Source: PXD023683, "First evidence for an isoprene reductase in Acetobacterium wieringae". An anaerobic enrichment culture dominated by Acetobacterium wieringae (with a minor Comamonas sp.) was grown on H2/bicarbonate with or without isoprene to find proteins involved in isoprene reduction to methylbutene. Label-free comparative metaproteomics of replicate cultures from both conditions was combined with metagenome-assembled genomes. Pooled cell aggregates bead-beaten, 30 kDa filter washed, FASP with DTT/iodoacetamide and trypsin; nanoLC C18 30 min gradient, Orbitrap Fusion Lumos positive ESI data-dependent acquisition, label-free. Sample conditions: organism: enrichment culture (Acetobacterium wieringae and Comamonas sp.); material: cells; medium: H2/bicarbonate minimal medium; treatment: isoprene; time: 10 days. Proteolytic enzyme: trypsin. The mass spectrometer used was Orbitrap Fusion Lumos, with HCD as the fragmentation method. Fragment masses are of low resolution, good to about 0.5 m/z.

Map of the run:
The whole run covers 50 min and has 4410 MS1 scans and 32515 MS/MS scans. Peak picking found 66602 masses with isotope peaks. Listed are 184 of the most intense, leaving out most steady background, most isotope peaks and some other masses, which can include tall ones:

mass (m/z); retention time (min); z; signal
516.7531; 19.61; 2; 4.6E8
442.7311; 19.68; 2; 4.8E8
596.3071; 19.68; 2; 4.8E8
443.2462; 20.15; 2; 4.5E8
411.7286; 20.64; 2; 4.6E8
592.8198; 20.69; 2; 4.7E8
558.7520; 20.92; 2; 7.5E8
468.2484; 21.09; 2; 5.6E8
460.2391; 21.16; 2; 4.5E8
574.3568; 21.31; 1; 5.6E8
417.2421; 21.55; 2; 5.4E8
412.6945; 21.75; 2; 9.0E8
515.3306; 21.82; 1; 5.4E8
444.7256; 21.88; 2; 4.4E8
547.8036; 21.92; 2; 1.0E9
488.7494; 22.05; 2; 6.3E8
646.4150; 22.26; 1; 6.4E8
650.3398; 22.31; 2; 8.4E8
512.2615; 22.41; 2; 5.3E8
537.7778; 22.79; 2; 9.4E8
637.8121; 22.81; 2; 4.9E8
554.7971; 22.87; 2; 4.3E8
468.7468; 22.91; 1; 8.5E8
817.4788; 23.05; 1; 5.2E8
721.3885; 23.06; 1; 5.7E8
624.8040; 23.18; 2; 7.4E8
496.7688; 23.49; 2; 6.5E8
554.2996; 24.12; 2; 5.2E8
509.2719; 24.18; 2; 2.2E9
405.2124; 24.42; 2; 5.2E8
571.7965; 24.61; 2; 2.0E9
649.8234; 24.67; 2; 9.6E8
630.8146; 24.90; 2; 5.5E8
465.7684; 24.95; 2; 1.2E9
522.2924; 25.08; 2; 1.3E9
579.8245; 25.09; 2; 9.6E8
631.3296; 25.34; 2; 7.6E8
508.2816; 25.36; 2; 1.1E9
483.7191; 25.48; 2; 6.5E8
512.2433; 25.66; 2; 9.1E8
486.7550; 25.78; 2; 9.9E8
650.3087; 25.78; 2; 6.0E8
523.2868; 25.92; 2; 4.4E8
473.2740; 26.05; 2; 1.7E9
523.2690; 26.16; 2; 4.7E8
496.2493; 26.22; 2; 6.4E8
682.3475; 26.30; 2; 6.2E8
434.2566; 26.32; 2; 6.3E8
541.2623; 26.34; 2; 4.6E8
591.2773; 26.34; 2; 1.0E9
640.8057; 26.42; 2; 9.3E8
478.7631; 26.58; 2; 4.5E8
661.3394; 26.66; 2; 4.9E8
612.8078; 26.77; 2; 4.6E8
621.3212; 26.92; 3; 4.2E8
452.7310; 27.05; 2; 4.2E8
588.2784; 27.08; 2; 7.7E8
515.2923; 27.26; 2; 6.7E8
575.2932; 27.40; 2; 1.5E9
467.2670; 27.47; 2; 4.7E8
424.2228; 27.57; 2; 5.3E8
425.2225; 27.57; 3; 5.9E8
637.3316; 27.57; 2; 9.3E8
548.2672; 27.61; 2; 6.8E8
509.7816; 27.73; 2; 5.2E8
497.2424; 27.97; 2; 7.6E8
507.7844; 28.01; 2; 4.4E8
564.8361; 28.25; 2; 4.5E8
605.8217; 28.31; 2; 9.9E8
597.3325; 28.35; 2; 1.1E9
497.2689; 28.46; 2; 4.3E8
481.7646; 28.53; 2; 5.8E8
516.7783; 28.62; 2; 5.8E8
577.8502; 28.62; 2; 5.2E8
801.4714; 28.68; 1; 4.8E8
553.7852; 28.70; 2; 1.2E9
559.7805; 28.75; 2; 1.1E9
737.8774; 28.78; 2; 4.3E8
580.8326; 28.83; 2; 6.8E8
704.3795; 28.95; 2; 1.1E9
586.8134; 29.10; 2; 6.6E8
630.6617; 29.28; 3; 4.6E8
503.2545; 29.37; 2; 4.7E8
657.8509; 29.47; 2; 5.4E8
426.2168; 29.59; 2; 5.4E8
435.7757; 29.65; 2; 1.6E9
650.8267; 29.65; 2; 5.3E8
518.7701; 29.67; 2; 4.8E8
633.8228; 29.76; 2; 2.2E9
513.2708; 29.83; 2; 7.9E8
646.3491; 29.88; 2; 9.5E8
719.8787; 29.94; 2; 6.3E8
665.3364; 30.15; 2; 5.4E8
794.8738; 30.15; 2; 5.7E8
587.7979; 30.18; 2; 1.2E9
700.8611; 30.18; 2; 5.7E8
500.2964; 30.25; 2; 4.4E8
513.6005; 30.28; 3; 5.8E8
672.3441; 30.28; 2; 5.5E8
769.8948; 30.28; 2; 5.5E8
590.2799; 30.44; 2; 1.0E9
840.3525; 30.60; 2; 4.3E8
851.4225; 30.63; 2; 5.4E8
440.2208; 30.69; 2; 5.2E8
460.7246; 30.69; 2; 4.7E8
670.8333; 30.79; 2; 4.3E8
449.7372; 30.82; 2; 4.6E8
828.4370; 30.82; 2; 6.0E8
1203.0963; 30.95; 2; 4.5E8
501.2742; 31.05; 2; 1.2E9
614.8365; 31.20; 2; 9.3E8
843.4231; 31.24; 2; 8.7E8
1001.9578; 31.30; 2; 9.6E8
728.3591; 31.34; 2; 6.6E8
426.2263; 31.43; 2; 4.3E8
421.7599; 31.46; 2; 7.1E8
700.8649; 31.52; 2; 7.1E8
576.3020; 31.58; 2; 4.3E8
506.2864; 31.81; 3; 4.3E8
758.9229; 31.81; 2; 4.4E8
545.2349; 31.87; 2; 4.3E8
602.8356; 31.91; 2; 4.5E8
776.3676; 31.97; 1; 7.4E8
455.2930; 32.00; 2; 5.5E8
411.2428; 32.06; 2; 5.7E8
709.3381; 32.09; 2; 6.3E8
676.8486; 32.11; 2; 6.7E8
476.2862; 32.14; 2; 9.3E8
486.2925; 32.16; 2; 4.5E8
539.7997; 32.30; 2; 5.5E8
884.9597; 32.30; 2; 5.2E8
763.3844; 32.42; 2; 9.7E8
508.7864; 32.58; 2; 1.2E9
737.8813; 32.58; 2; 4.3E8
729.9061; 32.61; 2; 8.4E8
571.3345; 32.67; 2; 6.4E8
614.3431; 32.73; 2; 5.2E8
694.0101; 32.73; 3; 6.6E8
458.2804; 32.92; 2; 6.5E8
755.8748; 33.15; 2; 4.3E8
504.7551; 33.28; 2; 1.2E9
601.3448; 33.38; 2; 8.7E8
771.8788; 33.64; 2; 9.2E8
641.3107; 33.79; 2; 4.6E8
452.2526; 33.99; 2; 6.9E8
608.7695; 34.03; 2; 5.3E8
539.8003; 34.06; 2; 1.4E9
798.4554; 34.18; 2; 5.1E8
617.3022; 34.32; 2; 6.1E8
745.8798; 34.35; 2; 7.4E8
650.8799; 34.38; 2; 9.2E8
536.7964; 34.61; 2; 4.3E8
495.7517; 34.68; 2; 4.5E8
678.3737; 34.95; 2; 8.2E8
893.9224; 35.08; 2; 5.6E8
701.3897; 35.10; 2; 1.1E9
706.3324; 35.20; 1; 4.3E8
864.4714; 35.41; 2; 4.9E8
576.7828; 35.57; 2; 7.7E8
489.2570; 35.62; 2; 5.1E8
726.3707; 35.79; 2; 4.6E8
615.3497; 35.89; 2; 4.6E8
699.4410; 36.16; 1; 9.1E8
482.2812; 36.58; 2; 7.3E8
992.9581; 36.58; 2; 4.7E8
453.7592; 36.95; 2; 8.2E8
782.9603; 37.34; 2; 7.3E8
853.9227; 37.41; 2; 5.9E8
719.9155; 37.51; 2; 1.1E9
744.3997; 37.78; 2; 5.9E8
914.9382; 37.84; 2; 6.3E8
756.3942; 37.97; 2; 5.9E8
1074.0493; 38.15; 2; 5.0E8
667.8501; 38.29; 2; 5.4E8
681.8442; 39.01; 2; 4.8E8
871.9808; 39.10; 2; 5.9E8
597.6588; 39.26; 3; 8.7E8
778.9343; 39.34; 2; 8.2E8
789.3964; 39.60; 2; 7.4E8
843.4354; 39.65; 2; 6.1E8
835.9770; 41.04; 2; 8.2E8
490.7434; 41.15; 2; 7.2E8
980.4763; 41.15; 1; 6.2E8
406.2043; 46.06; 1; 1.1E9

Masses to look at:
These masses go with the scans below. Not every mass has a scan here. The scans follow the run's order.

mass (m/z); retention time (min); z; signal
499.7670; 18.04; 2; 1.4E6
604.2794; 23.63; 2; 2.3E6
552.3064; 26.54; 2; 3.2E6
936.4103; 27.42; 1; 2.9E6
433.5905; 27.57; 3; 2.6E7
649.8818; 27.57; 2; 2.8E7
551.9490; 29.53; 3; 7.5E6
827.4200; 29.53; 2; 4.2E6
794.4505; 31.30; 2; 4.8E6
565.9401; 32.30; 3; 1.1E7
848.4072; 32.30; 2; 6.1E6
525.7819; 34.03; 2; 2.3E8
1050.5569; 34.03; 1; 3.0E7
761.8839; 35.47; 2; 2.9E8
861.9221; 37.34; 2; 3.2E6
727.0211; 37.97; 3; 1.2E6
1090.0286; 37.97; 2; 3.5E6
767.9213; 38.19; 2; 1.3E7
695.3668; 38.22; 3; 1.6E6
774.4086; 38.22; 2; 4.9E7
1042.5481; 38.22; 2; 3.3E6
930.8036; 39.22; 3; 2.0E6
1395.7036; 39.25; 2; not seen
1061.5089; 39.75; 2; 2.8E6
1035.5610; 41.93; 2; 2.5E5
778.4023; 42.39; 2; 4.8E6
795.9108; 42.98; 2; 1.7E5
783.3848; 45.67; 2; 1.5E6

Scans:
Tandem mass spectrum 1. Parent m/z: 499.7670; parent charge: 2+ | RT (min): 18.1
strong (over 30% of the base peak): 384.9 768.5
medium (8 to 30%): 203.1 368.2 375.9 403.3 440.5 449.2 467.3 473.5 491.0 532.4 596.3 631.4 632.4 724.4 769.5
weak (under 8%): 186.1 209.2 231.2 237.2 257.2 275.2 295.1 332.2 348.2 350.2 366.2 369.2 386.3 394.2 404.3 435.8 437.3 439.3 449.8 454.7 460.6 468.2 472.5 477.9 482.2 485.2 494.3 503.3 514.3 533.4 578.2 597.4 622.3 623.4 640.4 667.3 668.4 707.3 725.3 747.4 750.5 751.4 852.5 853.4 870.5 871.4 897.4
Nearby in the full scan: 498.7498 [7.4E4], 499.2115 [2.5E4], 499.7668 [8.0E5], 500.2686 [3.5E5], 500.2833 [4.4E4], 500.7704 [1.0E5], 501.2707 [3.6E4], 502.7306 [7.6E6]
Matches:
- TEHVEAGKK - 99%
Interpreted peaks: 203.1: a2, 231.2: b2, 257.2: y2-H2O, 275.2: y2, 332.2: y3, 350.2: b3-H2O, 368.2: b3, 369.2: b3 13C, 375.9: y7-H2O++, 384.9: y7++, 386.3: y4-NH3, 403.3: y4, 439.3: a4, 440.5: y8-H2O++, 449.2: b4-H2O or y8++, 467.3: b4, 468.2: b4 13C, 491.0: prec-H2O++, 514.3: y5-H2O, 532.4: y5, 533.4: y5 13C, 578.2: b5-H2O, 596.3: b5, 597.4: b5 13C, 631.4: y6, 632.4: y6 13C, 667.3: b6, 724.4: b7, 725.3: b7 13C, 750.5: y7-H2O, 751.4: y7-NH3, 768.5: y7, 769.5: y7 13C, 852.5: b8, 897.4: y8

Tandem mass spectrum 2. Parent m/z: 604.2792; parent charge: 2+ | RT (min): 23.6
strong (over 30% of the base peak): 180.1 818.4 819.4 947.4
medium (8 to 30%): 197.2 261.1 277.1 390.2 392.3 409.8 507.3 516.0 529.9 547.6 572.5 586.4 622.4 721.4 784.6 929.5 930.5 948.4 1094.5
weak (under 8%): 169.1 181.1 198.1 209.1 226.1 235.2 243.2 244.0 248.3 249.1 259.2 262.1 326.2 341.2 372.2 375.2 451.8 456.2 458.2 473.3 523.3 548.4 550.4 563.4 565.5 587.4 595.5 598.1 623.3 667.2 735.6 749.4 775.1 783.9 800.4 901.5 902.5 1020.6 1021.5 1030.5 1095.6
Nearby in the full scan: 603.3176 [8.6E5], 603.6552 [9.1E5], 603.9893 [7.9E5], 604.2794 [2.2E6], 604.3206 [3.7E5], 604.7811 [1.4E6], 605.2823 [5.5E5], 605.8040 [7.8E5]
Matches:
- IM(+15.99)EPVDDGSTK - 99%
Interpreted peaks: 243.2: b2-H2O, 248.3: y2, 261.1: b2, 372.2: b3-H2O, 375.2: y4-NH3, 390.2: b3, 392.3: y4, 409.8: y8++, 507.3: y5, 586.4: b5, 587.4: b5 13C, 622.4: y6, 623.3: y6 13C, 721.4: y7, 800.4: y8-H2O, 818.4: y8, 819.4: y8 13C, 929.5: y9-H2O, 930.5: y9-H2O 13C, 947.4: y9, 948.4: y9 13C, 1094.5: y10, 1095.6: y10 13C

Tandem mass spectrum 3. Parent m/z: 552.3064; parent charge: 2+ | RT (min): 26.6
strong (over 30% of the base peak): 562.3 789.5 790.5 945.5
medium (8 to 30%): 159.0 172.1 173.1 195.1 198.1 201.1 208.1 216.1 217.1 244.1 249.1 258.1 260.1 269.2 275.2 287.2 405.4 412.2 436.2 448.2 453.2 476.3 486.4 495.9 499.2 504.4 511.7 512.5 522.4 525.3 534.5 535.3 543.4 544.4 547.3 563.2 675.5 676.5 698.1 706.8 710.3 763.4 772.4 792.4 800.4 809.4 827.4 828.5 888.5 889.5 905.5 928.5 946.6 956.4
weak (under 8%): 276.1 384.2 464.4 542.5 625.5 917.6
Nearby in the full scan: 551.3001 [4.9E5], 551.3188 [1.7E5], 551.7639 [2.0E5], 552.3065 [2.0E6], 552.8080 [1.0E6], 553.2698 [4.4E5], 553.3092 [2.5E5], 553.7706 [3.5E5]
Matches:
- ASGVNINTTVK - 99%
Interpreted peaks: 159.0: b2, 198.1: b3-H2O, 216.1: b3, 287.2: a4, 412.2: b5-NH3, 448.2: y4, 464.4: y9-H2O++, 542.5: b6, 543.4: prec-H2O++, 562.3: y5, 563.2: y5 13C, 675.5: y6, 676.5: y6 13C, 789.5: y7, 790.5: y7 13C, 888.5: y8, 889.5: y8 13C, 928.5: y9-NH3, 945.5: y9

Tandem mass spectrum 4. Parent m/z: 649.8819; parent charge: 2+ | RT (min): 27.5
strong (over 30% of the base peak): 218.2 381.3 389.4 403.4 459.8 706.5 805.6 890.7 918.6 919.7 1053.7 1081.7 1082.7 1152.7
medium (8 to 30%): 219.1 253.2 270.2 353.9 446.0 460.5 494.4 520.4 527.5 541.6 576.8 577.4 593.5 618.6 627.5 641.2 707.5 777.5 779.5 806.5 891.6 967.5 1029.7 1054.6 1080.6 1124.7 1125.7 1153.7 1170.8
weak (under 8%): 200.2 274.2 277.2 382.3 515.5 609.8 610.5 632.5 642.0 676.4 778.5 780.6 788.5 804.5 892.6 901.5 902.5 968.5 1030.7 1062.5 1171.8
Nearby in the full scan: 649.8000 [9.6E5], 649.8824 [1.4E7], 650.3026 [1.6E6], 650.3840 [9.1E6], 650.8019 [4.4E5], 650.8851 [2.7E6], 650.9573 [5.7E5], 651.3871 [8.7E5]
Matches:
- LRHIGEVLYAK - 99%
Interpreted peaks: 200.2: y2-H2O, 218.2: y2, 253.2: b2-NH3, 270.2: b2, 353.9: b6++, 381.3: y3, 382.3: y3 13C, 403.4: b7++, 459.8: b8++, 494.4: y4, 515.5: y9++, 520.4: b4, 541.6: b9++, 577.4: b5, 593.5: y5, 641.2: prec-H2O++, 706.5: b6, 707.5: b6 13C, 777.5: a7, 779.5: y7, 780.6: y7 13C, 788.5: b7-NH3, 805.6: b7, 806.5: b7 13C, 901.5: b8-NH3, 918.6: b8, 919.7: b8 13C, 1029.7: y9, 1030.7: y9 13C, 1081.7: b9, 1082.7: b9 13C, 1124.7: a10, 1152.7: b10, 1153.7: b10 13C

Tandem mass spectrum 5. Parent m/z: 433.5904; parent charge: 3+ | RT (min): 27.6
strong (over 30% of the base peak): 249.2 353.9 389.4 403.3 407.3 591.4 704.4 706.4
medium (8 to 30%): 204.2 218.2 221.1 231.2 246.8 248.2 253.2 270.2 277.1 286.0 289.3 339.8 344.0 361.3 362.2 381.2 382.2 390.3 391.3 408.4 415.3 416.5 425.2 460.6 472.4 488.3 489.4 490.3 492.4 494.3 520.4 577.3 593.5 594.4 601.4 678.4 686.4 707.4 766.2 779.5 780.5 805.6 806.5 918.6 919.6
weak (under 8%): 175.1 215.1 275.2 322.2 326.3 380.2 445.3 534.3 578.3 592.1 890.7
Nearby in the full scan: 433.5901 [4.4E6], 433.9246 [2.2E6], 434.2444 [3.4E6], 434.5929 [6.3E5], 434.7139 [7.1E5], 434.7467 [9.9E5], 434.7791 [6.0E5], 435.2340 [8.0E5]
Same neutral mass as scan 4, at another charge and at about the same time. The peaks in common include that scan's b6++, b7, b7++, b8, y2, y3, y4 and y7.
Matches:
- LRHIGEVLYAK - 99%
Interpreted peaks: 204.2: b3++, 218.2: y2, 253.2: b2-NH3, 270.2: b2, 289.3: b5++, 353.9: b6++, 381.2: y3, 403.3: b7++, 407.3: b3, 408.4: b3 13C, 492.4: a4, 494.3: y4, 520.4: b4, 593.5: y5 or y10++, 706.4: b6, 707.4: b6 13C, 779.5: y7, 780.5: y7 13C, 805.6: b7, 806.5: b7 13C, 918.6: b8, 919.6: b8 13C

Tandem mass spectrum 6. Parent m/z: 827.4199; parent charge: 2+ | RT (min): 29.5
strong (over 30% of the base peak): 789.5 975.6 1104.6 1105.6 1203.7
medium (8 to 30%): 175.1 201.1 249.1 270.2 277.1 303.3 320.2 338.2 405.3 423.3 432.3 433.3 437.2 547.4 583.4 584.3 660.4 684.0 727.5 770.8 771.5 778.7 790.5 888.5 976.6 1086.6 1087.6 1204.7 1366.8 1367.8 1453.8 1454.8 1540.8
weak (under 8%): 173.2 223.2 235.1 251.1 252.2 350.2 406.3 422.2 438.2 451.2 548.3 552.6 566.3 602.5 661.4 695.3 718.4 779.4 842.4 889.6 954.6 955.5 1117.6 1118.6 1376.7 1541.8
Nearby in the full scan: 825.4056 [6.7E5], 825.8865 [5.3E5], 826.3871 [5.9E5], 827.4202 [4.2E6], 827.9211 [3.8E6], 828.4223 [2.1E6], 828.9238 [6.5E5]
Matches:
- ISSYVESVEIDEKR - 99%
Interpreted peaks: 173.2: a2, 175.1: y1, 201.1: b2, 270.2: b3-H2O, 303.3: y2, 423.3: a4, 432.3: y3, 451.2: b4, 547.4: y4, 602.5: y10++, 660.4: y5, 684.0: y11++, 718.4: y12-H2O++, 727.5: y12++, 770.8: y13++, 789.5: y6, 790.5: y6 13C, 888.5: y7, 889.6: y7 13C, 975.6: y8, 1086.6: y9-H2O, 1087.6: y9-H2O 13C, 1104.6: y9, 1105.6: y9 13C, 1203.7: y10, 1366.8: y11, 1367.8: y11 13C, 1453.8: y12, 1454.8: y12 13C, 1540.8: y13, 1541.8: y13 13C

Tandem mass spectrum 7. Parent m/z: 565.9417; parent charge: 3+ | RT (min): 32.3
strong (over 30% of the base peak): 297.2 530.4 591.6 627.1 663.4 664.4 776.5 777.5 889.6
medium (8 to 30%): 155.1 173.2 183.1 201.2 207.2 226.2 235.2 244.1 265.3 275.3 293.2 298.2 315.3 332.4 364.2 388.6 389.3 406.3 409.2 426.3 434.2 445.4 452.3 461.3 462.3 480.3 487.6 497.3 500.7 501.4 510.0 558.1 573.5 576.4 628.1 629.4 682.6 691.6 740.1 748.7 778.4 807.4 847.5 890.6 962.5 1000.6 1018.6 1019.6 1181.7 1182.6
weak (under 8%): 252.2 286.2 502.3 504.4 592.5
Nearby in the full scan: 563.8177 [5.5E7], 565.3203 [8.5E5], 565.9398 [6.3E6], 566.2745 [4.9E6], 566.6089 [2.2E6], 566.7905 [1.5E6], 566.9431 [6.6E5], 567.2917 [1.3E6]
Matches:
- EANEAYEILSDADKK - 99%
Interpreted peaks: 173.2: a2, 183.1: b2-H2O, 201.2: b2, 275.3: y2, 297.2: b3-H2O or y8+++, 315.3: b3, 332.4: y6++, 426.3: b4-H2O, 445.4: y8++, 461.3: y4, 497.3: b5-H2O, 510.0: y9++, 576.4: y5, 591.6: y10++, 627.1: y11++, 663.4: y6, 664.4: y6 13C, 682.6: y12-H2O++, 691.6: y12++, 748.7: y13++, 776.5: y7, 777.5: y7 13C, 807.4: b7, 889.6: y8, 890.6: y8 13C, 1000.6: y9-H2O, 1018.6: y9, 1019.6: y9 13C, 1181.7: y10, 1182.6: y10 13C

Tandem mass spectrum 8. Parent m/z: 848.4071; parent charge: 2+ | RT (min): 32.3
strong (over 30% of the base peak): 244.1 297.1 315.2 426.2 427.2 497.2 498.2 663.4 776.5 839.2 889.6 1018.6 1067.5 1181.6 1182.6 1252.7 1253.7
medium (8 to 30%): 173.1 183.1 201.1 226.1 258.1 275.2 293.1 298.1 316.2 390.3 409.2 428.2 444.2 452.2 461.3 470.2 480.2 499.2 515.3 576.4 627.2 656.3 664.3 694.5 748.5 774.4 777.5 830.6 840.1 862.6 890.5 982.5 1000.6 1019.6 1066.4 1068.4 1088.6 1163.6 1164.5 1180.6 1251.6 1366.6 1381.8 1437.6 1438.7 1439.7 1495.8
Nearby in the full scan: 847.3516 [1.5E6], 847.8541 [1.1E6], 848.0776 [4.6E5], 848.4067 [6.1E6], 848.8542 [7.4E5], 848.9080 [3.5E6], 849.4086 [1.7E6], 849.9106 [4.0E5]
Same neutral mass as scan 7, at another charge and at about the same time. The peaks in common include scan 7's y5, y6, y7, y8, y9, y10, y11++ and y13++.
Matches:
- EANEAYEILSDADKK - 99%
Interpreted peaks: 173.1: a2, 183.1: b2-H2O, 201.1: b2, 275.2: y2, 297.1: b3-H2O, 315.2: b3, 390.3: y3, 426.2: b4-H2O, 427.2: b4-NH3, 428.2: b4-NH3 13C, 444.2: b4, 461.3: y4, 497.2: b5-H2O, 498.2: b5-NH3, 499.2: b5-NH3 13C, 515.3: b5, 576.4: y5, 627.2: y11++, 663.4: y6, 664.3: y6 13C, 748.5: y13++, 776.5: y7, 777.5: y7 13C, 839.2: prec-H2O++, 889.6: y8, 890.5: y8 13C, 1000.6: y9-H2O, 1018.6: y9, 1019.6: y9 13C, 1181.6: y10, 1182.6: y10 13C, 1252.7: y11, 1253.7: y11 13C, 1381.8: y12, 1495.8: y13

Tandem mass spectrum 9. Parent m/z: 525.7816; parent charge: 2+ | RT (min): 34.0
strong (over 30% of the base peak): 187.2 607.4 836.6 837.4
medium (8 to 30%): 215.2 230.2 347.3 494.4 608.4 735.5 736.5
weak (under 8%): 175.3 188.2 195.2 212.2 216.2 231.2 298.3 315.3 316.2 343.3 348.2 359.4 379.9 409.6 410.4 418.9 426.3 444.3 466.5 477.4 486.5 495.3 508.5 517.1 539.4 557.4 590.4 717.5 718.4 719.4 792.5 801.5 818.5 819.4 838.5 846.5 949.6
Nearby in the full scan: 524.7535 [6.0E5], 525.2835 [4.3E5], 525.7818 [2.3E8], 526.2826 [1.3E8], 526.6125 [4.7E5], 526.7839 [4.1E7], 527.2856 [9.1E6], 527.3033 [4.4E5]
Matches:
- TITQLFGDR - 99%
Interpreted peaks: 175.3: y1, 187.2: a2, 215.2: b2, 316.2: b3, 347.3: y3, 359.4: y6-H2O++, 418.9: y7++, 426.3: b4-H2O, 444.3: b4, 466.5: y8-H2O++, 477.4: y4-NH3, 494.4: y4, 495.3: y4 13C, 517.1: prec-H2O++, 557.4: b5, 607.4: y5, 608.4: y5 13C, 718.4: y6-NH3, 719.4: y6-NH3 13C, 735.5: y6, 736.5: y6 13C, 818.5: y7-H2O, 819.4: y7-NH3, 836.6: y7, 837.4: y7 13C

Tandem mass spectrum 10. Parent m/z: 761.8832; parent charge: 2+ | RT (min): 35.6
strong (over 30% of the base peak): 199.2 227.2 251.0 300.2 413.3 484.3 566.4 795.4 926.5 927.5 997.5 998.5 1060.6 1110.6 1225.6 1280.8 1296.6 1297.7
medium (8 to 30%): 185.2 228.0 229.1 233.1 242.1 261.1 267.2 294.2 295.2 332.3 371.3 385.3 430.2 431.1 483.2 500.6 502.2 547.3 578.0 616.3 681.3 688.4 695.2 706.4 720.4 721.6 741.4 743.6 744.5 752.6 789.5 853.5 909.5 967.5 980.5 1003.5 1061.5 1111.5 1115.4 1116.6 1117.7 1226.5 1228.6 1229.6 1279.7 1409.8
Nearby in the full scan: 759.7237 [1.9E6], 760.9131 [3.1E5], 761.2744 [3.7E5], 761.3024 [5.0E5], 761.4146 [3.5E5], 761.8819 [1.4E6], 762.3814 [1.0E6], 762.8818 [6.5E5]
Matches:
- ILADLAMNDSNAFK - 99%
Interpreted peaks: 199.2: a2, 227.2: b2, 294.2: y2, 385.3: a4, 413.3: b4, 566.4: y5, 681.3: y6, 795.4: y7, 926.5: y8, 927.5: y8 13C, 980.5: y9-NH3, 997.5: y9, 998.5: y9 13C, 1110.6: y10, 1111.5: y10 13C, 1225.6: y11, 1226.5: y11 13C, 1296.6: y12, 1297.7: y12 13C, 1409.8: y13

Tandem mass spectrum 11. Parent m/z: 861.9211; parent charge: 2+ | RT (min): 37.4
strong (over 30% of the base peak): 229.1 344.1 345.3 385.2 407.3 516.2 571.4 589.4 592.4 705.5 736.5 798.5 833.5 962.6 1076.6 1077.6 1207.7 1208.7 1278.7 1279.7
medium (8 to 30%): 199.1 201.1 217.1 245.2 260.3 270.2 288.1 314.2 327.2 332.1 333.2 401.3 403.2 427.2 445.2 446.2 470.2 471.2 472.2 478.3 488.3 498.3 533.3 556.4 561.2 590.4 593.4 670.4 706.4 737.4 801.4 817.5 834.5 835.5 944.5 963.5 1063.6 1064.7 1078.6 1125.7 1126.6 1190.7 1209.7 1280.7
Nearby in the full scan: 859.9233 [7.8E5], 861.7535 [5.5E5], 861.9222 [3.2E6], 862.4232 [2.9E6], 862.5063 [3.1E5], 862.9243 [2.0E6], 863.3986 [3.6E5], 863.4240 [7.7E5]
Matches:
- LDDTAMNEQLNAFIK - 99%
Interpreted peaks: 201.1: a2, 229.1: b2, 260.3: y2, 344.1: b3, 407.3: y3, 427.2: b4-H2O, 445.2: b4, 478.3: y4, 488.3: a5, 498.3: b5-H2O, 516.2: b5, 592.4: y5, 593.4: y5 13C, 705.5: y6, 706.4: y6 13C, 833.5: y7, 834.5: y7 13C, 944.5: y8-H2O, 962.6: y8, 963.5: y8 13C, 1076.6: y9, 1077.6: y9 13C, 1190.7: y10-NH3, 1207.7: y10, 1208.7: y10 13C, 1278.7: y11

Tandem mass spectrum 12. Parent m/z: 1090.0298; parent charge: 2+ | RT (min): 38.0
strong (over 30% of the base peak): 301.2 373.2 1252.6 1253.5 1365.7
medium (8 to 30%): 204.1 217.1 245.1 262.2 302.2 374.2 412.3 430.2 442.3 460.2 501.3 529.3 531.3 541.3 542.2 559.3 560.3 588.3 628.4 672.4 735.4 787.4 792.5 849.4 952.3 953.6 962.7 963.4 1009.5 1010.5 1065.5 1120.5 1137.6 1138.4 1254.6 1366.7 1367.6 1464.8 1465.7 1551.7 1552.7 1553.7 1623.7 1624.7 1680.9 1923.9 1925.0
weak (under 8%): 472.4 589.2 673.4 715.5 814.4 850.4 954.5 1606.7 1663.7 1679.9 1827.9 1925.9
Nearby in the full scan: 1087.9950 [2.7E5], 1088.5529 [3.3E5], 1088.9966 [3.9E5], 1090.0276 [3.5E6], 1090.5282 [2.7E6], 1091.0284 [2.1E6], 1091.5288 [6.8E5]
Matches:
- VGVPFQSVIDQC(+57.02)GGFSAEPGK - 99%
Interpreted peaks: 204.1: y2, 301.2: y3, 412.3: y4-H2O, 430.2: y4, 472.4: a5, 501.3: y5, 588.3: y6, 589.2: y6 13C, 628.4: b6, 715.5: b7, 735.4: y7, 792.5: y8, 814.4: b8, 849.4: y9, 850.4: y9 13C, 953.6: y18-H2O++, 962.7: y18++, 1009.5: y10, 1010.5: y10 13C, 1120.5: y11-NH3, 1137.6: y11, 1138.4: y11 13C, 1252.6: y12, 1253.5: y12 13C, 1365.7: y13, 1366.7: y13 13C, 1464.8: y14, 1465.7: y14 13C, 1551.7: y15, 1552.7: y15 13C, 1679.9: y16, 1923.9: y18, 1925.0: y18 13C

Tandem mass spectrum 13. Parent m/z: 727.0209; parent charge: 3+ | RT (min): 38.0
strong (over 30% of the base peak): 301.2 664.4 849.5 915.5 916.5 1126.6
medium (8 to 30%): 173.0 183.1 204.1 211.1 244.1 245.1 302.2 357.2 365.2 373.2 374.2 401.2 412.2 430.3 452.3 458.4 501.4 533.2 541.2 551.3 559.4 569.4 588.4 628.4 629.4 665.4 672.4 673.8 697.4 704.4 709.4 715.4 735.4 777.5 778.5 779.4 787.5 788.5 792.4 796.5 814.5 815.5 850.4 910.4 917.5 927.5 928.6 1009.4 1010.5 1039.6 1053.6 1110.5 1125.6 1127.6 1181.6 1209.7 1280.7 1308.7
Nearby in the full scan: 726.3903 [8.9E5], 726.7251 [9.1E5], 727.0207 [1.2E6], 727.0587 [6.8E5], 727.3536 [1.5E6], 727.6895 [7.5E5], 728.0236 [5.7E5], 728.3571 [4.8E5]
Same neutral mass as scan 12, at another charge and at about the same time. The peaks in common include that scan's y3, y4, y5, y6, y7, y8, y9 and y10.
Matches:
- VGVPFQSVIDQC(+57.02)GGFSAEPGK - 99%
Interpreted peaks: 204.1: y2, 301.2: y3, 412.2: y4-H2O, 430.3: y4, 501.4: y5, 569.4: y11++, 588.4: y6, 628.4: b6, 697.4: b7-H2O, 715.4: b7, 735.4: y7, 787.5: b15-H2O++, 792.4: y8, 796.5: b8-H2O or b15++, 814.5: b8, 849.5: y9, 850.4: y9 13C, 927.5: b9, 1009.4: y10

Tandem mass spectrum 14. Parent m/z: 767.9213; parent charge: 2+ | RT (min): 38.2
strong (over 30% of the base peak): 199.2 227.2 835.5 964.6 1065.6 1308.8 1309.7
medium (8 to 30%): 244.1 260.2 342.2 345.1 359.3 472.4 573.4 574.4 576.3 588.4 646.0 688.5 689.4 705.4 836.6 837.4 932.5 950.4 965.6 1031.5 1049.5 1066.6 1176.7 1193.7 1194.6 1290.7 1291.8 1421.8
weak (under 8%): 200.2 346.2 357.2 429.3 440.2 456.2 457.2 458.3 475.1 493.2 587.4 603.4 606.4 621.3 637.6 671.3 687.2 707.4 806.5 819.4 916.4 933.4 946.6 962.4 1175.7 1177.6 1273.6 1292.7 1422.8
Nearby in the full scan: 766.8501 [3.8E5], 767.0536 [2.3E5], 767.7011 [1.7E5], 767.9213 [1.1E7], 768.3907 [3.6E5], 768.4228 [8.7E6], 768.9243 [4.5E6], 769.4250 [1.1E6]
Matches:
- IIDQTEFDTLVLK - 99%
Interpreted peaks: 199.2: a2, 227.2: b2, 260.2: y2, 342.2: b3, 359.3: y3, 472.4: y4, 573.4: y5, 574.4: y5 13C, 588.4: y10-H2O++, 646.0: y11-H2O++, 688.5: y6, 819.4: a7, 835.5: y7, 836.6: y7 13C, 946.6: y8-H2O, 962.4: b8, 964.6: y8, 965.6: y8 13C, 1065.6: y9, 1066.6: y9 13C, 1175.7: y10-H2O, 1176.7: b10, 1177.6: b10 13C, 1193.7: y10, 1194.6: y10 13C, 1290.7: y11-H2O, 1291.8: y11-H2O 13C, 1308.8: y11, 1309.7: y11 13C, 1421.8: y12, 1422.8: y12 13C

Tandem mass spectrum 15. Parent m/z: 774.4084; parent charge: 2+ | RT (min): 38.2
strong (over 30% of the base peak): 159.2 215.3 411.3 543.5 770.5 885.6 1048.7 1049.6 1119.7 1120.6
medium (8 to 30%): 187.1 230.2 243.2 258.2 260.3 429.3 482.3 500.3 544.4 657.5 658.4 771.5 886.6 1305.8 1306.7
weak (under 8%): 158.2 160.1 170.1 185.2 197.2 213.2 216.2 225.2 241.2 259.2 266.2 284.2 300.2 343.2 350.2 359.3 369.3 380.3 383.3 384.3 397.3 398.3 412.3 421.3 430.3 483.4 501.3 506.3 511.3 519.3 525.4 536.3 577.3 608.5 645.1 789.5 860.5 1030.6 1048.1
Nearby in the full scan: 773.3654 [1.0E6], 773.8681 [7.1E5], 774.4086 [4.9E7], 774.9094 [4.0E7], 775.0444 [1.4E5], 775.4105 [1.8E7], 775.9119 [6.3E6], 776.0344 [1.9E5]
Matches:
- EIWAYDLNPSVIK - 99%
Interpreted peaks: 159.2: imm(W), 215.3: a2, 225.2: b2-H2O, 243.2: b2, 260.3: y2, 359.3: y3, 411.3: b3-H2O, 429.3: b3, 430.3: b3 13C, 482.3: b4-H2O, 483.4: b4-H2O 13C, 500.3: b4, 501.3: b4 13C, 525.4: y5-H2O, 543.5: y5, 544.4: y5 13C, 657.5: y6, 658.4: y6 13C, 770.5: y7, 771.5: y7 13C, 885.6: y8, 886.6: y8 13C, 1030.6: y9-H2O, 1048.7: y9, 1049.6: y9 13C, 1119.7: y10, 1120.6: y10 13C, 1305.8: y11, 1306.7: y11 13C

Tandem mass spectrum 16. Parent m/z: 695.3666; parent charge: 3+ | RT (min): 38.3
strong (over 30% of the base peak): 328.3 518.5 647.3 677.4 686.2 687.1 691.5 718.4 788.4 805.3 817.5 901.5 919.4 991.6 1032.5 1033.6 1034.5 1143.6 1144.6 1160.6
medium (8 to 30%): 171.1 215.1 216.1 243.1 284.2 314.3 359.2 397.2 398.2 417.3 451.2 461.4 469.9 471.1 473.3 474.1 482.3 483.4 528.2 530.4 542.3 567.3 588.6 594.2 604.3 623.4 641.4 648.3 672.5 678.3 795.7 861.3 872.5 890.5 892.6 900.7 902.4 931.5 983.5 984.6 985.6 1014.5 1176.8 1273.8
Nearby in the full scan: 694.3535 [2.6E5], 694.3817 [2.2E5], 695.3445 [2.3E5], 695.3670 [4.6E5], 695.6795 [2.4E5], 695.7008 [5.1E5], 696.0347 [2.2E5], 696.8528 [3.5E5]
Matches:
- GILPTDTLLGATNVAENAGEK - 99%
Interpreted peaks: 171.1: b2, 284.2: b3, 482.3: b5, 647.3: y6, 718.4: y7, 817.5: y8, 931.5: y9, 1014.5: y10-H2O or y20++, 1032.5: y10, 1160.6: y12, 1273.8: y13

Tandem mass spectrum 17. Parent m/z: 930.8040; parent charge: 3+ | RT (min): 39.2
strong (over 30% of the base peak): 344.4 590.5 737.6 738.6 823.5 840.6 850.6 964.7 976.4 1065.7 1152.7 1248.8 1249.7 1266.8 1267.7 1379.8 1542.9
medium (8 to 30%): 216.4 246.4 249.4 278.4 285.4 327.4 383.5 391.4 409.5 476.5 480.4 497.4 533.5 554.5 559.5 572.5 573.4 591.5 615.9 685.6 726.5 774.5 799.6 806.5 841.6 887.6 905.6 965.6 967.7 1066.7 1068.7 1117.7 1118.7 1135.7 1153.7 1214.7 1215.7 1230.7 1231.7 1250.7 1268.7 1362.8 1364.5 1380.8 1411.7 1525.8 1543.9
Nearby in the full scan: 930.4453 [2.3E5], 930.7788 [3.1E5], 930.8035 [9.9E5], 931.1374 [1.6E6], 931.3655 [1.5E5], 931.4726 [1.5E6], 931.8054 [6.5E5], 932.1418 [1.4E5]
Matches:
- TNQPLGDNPPTIYINSTNIFGGTEVK - 99%
Interpreted peaks: 246.4: y2, 344.4: b3, 476.5: y4, 533.5: y5, 554.5: b5, 572.5: y6-H2O, 590.5: y6, 591.5: y6 13C, 726.5: b7, 737.6: y7, 738.6: y7 13C, 823.5: b8-NH3, 840.6: b8, 841.6: b8 13C, 850.6: y8, 964.7: y9, 965.6: y9 13C, 976.4: y18++, 1065.7: y10, 1066.7: y10 13C, 1117.7: b11-H2O, 1135.7: b11, 1152.7: y11, 1153.7: y11 13C, 1230.7: b12-H2O, 1231.7: b12-NH3, 1248.8: b12, 1249.7: y12-NH3, 1250.7: y12-NH3 13C, 1266.8: y12, 1267.7: y12 13C, 1379.8: y13, 1380.8: y13 13C, 1411.7: b13, 1542.9: y14, 1543.9: y14 13C

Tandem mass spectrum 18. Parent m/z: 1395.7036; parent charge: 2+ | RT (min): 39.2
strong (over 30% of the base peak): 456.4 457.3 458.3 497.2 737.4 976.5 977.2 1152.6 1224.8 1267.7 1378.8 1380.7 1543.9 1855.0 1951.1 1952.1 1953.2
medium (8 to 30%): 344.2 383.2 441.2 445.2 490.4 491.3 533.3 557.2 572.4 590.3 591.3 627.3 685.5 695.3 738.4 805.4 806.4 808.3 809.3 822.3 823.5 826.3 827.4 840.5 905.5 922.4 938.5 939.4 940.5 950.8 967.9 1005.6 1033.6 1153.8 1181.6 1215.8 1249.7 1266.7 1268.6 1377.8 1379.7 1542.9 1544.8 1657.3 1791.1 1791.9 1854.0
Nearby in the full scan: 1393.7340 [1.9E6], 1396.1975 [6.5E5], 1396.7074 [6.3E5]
Same neutral mass as scan 17, in a different charge state and at about the same time. Shared peaks include scan 17's b8, y5, y6, y7, y11, y12, y14 and y18++.
Matches:
- TNQPLGDNPPTIYINSTNIFGGTEVK - 90%
Interpreted peaks: 344.2: b3, 441.2: b4, 533.3: y5, 572.4: y6-H2O, 590.3: y6, 591.3: y6 13C, 737.4: y7, 738.4: y7 13C, 822.3: b8-H2O, 823.5: b8-NH3, 840.5: b8, 976.5: y18++, 1152.6: y11, 1153.8: y11 13C, 1249.7: y12-NH3, 1266.7: y12, 1542.9: y14, 1854.0: y17, 1951.1: y18

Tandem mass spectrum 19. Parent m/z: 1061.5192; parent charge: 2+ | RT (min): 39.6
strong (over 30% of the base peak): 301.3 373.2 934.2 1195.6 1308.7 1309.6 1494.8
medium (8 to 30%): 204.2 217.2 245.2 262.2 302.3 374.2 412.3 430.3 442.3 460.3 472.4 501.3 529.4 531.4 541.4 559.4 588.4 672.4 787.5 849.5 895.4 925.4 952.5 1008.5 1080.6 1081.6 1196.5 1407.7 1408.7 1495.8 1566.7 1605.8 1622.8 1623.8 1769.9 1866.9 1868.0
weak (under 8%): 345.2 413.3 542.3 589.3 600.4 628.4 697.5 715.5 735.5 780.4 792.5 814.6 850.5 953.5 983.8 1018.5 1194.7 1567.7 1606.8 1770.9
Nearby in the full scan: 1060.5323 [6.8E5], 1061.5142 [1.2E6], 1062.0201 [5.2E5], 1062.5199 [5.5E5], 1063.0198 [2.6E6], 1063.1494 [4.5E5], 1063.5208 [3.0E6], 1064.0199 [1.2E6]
Relative to scan 13, this peptide measures about 57.02 Da lighter. Recurring here: that scan's y2, y3, y4, y5, y6, y7, y8 and y9. Shifted by that mass: that scan's y10 to 952.5.
Matches:
- VGVPFQSVIDQCGGFSAEPGK - 99%
Interpreted peaks: 204.2: y2, 301.3: y3, 412.3: y4-H2O, 430.3: y4, 472.4: a5, 501.3: y5, 588.4: y6, 589.3: y6 13C, 600.4: a6, 628.4: b6, 697.5: b7-H2O, 715.5: b7, 735.5: y7, 792.5: y8, 814.6: b8, 849.5: y9, 850.5: y9 13C, 934.2: y18++, 952.5: y10, 953.5: y10 13C, 983.8: y19++, 1080.6: y11, 1081.6: y11 13C, 1195.6: y12, 1196.5: y12 13C, 1308.7: y13, 1309.6: y13 13C, 1407.7: y14, 1408.7: y14 13C, 1494.8: y15, 1495.8: y15 13C, 1605.8: y16-NH3, 1606.8: y16-NH3 13C, 1622.8: y16, 1623.8: y16 13C, 1769.9: y17, 1770.9: y17 13C, 1866.9: y18, 1868.0: y18 13C

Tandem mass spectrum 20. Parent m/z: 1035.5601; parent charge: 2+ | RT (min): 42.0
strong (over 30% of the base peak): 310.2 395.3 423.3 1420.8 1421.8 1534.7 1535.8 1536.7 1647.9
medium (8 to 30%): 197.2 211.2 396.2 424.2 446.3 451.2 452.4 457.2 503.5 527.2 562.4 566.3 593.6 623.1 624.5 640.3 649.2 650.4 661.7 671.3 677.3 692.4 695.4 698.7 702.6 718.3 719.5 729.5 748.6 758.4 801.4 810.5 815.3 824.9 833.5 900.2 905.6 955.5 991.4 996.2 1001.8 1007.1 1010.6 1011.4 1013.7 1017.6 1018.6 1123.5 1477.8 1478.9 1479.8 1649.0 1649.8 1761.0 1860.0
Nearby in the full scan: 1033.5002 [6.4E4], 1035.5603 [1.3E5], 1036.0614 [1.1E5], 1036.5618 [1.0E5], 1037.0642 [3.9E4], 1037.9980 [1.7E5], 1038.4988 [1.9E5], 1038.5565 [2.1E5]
Matches:
- IPVLIGGPEAISLDEDYLR - 99%
Interpreted peaks: 211.2: b2, 310.2: b3, 395.3: a4, 423.3: b4, 451.2: y3, 562.4: y9++, 566.3: y4, 593.6: b6, 650.4: b7, 677.3: y5-H2O, 695.4: y5, 719.5: a8, 729.5: b8-H2O, 810.5: y6, 1010.6: y8, 1011.4: y8 13C, 1123.5: y9, 1420.8: y12, 1421.8: y12 13C, 1477.8: y13, 1478.9: y13 13C, 1534.7: y14, 1535.8: y14 13C, 1647.9: y15, 1649.0: y15 13C, 1761.0: y16, 1860.0: y17

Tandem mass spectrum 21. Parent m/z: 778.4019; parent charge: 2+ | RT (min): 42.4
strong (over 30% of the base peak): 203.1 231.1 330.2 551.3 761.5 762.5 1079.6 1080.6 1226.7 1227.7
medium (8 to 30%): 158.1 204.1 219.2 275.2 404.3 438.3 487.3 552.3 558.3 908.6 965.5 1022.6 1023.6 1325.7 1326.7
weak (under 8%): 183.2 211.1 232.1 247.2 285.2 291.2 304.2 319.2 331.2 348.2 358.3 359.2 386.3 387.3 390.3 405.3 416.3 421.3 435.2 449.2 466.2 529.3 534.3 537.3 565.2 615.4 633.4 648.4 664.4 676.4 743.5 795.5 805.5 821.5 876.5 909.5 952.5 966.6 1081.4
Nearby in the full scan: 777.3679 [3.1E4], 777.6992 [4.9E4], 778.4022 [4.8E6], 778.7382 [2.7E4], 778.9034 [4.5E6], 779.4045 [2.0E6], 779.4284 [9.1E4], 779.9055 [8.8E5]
Matches:
- MVVFGGGFPIFEAGK - 99%
Interpreted peaks: 203.1: a2, 204.1: y2, 231.1: b2, 275.2: y3, 330.2: b3, 386.3: y4-H2O, 404.3: y4, 405.3: y4 13C, 449.2: a4, 551.3: y5, 552.3: y5 13C, 648.4: b7, 664.4: y6, 743.5: y7-H2O, 761.5: y7, 762.5: y7 13C, 795.5: b8, 908.6: y8, 909.5: y8 13C, 965.5: y9, 966.6: y9 13C, 1022.6: y10, 1023.6: y10 13C, 1079.6: y11, 1080.6: y11 13C, 1226.7: y12, 1227.7: y12 13C, 1325.7: y13, 1326.7: y13 13C

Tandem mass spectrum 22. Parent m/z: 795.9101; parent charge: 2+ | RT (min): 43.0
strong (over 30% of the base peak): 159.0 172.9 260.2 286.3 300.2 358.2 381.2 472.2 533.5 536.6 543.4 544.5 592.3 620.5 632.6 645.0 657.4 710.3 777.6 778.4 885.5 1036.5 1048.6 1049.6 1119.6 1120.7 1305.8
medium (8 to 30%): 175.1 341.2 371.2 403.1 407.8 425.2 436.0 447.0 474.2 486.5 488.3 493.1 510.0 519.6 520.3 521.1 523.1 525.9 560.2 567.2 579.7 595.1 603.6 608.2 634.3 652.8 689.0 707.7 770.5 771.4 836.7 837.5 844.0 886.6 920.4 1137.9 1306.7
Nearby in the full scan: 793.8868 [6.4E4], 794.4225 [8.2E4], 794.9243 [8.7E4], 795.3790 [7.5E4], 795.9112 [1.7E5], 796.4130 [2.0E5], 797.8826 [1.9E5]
Relative to scan 15, the neutral mass is about 43.00 Da heavier. Shared peaks include that scan's y2, y5, y6, y7, y8, y9, y10 and y11. Moved by the same mass: that scan's b2 to 286.3, b3 to 472.2.
Matches:
- (+43.01)-EIWAYDLNPSVIK - 90%
Interpreted peaks: 159.0: imm(W), 260.2: y2, 286.3: b2, 472.2: b3, 543.4: y5, 544.5: y5 13C, 657.4: y6, 770.5: y7, 885.5: y8, 1048.6: y9, 1049.6: y9 13C, 1119.6: y10, 1120.7: y10 13C, 1305.8: y11, 1306.7: y11 13C

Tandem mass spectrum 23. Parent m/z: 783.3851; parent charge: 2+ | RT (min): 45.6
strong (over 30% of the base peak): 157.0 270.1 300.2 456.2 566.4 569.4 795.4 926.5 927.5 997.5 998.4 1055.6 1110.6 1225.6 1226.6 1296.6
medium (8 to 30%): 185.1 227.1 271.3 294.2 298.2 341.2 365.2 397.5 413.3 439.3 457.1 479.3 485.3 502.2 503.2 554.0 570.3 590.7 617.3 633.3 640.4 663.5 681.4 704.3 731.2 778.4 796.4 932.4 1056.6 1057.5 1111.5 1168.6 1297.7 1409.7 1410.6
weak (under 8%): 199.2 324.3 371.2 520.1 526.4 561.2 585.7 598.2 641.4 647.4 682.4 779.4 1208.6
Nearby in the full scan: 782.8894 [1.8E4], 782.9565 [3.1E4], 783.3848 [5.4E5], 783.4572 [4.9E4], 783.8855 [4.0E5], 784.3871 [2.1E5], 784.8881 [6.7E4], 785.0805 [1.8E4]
Relative to scan 10, the neutral mass is about 43.00 Da heavier. Recurring here: that scan's y6, y7, y8, y9, y10, y11, y12 and y13. Shifted by that mass: that scan's b2 to 270.1, b4 to 456.2.
Matches:
- (+43.01)-ILADLAMNDSNAFK - 85%
- something else - 15%
Interpreted peaks: 157.0: b1, 270.1: b2, 294.2: y2, 324.3: b3-NH3, 341.2: b3, 365.2: y3, 439.3: b4-NH3, 456.2: b4, 457.1: b4 13C, 479.3: y4, 566.4: y5, 569.4: b5, 570.3: b5 13C, 640.4: b6, 681.4: y6, 682.4: y6 13C, 778.4: y7-NH3, 795.4: y7, 796.4: y7 13C, 926.5: y8, 927.5: y8 13C, 997.5: y9, 998.4: y9 13C, 1110.6: y10, 1111.5: y10 13C, 1208.6: y11-NH3, 1225.6: y11, 1226.6: y11 13C, 1296.6: y12, 1297.7: y12 13C, 1409.7: y13

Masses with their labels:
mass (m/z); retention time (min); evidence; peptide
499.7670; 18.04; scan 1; TEHVEAGKK
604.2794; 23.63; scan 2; IM(+15.99)EPVDDGSTK
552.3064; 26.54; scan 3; ASGVNINTTVK
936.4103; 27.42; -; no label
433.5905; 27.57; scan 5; LRHIGEVLYAK
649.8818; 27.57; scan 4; LRHIGEVLYAK
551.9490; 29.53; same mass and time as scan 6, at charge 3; ISSYVESVEIDEKR
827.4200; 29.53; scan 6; ISSYVESVEIDEKR
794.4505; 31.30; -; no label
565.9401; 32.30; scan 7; EANEAYEILSDADKK
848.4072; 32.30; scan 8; EANEAYEILSDADKK
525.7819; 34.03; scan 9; TITQLFGDR
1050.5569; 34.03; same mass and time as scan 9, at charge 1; TITQLFGDR
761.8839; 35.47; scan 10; ILADLAMNDSNAFK
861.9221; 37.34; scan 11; LDDTAMNEQLNAFIK
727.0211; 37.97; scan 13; VGVPFQSVIDQC(+57.02)GGFSAEPGK
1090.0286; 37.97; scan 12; VGVPFQSVIDQC(+57.02)GGFSAEPGK
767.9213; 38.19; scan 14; IIDQTEFDTLVLK
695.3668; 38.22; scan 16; GILPTDTLLGATNVAENAGEK
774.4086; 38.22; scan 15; EIWAYDLNPSVIK
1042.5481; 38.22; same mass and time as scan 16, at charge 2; GILPTDTLLGATNVAENAGEK
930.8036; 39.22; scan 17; TNQPLGDNPPTIYINSTNIFGGTEVK
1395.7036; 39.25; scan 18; TNQPLGDNPPTIYINSTNIFGGTEVK
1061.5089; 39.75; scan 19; VGVPFQSVIDQCGGFSAEPGK
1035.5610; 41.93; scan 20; IPVLIGGPEAISLDEDYLR
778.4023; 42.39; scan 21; MVVFGGGFPIFEAGK
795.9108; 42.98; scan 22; (+43.01)-EIWAYDLNPSVIK
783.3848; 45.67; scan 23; (+43.01)-ILADLAMNDSNAFK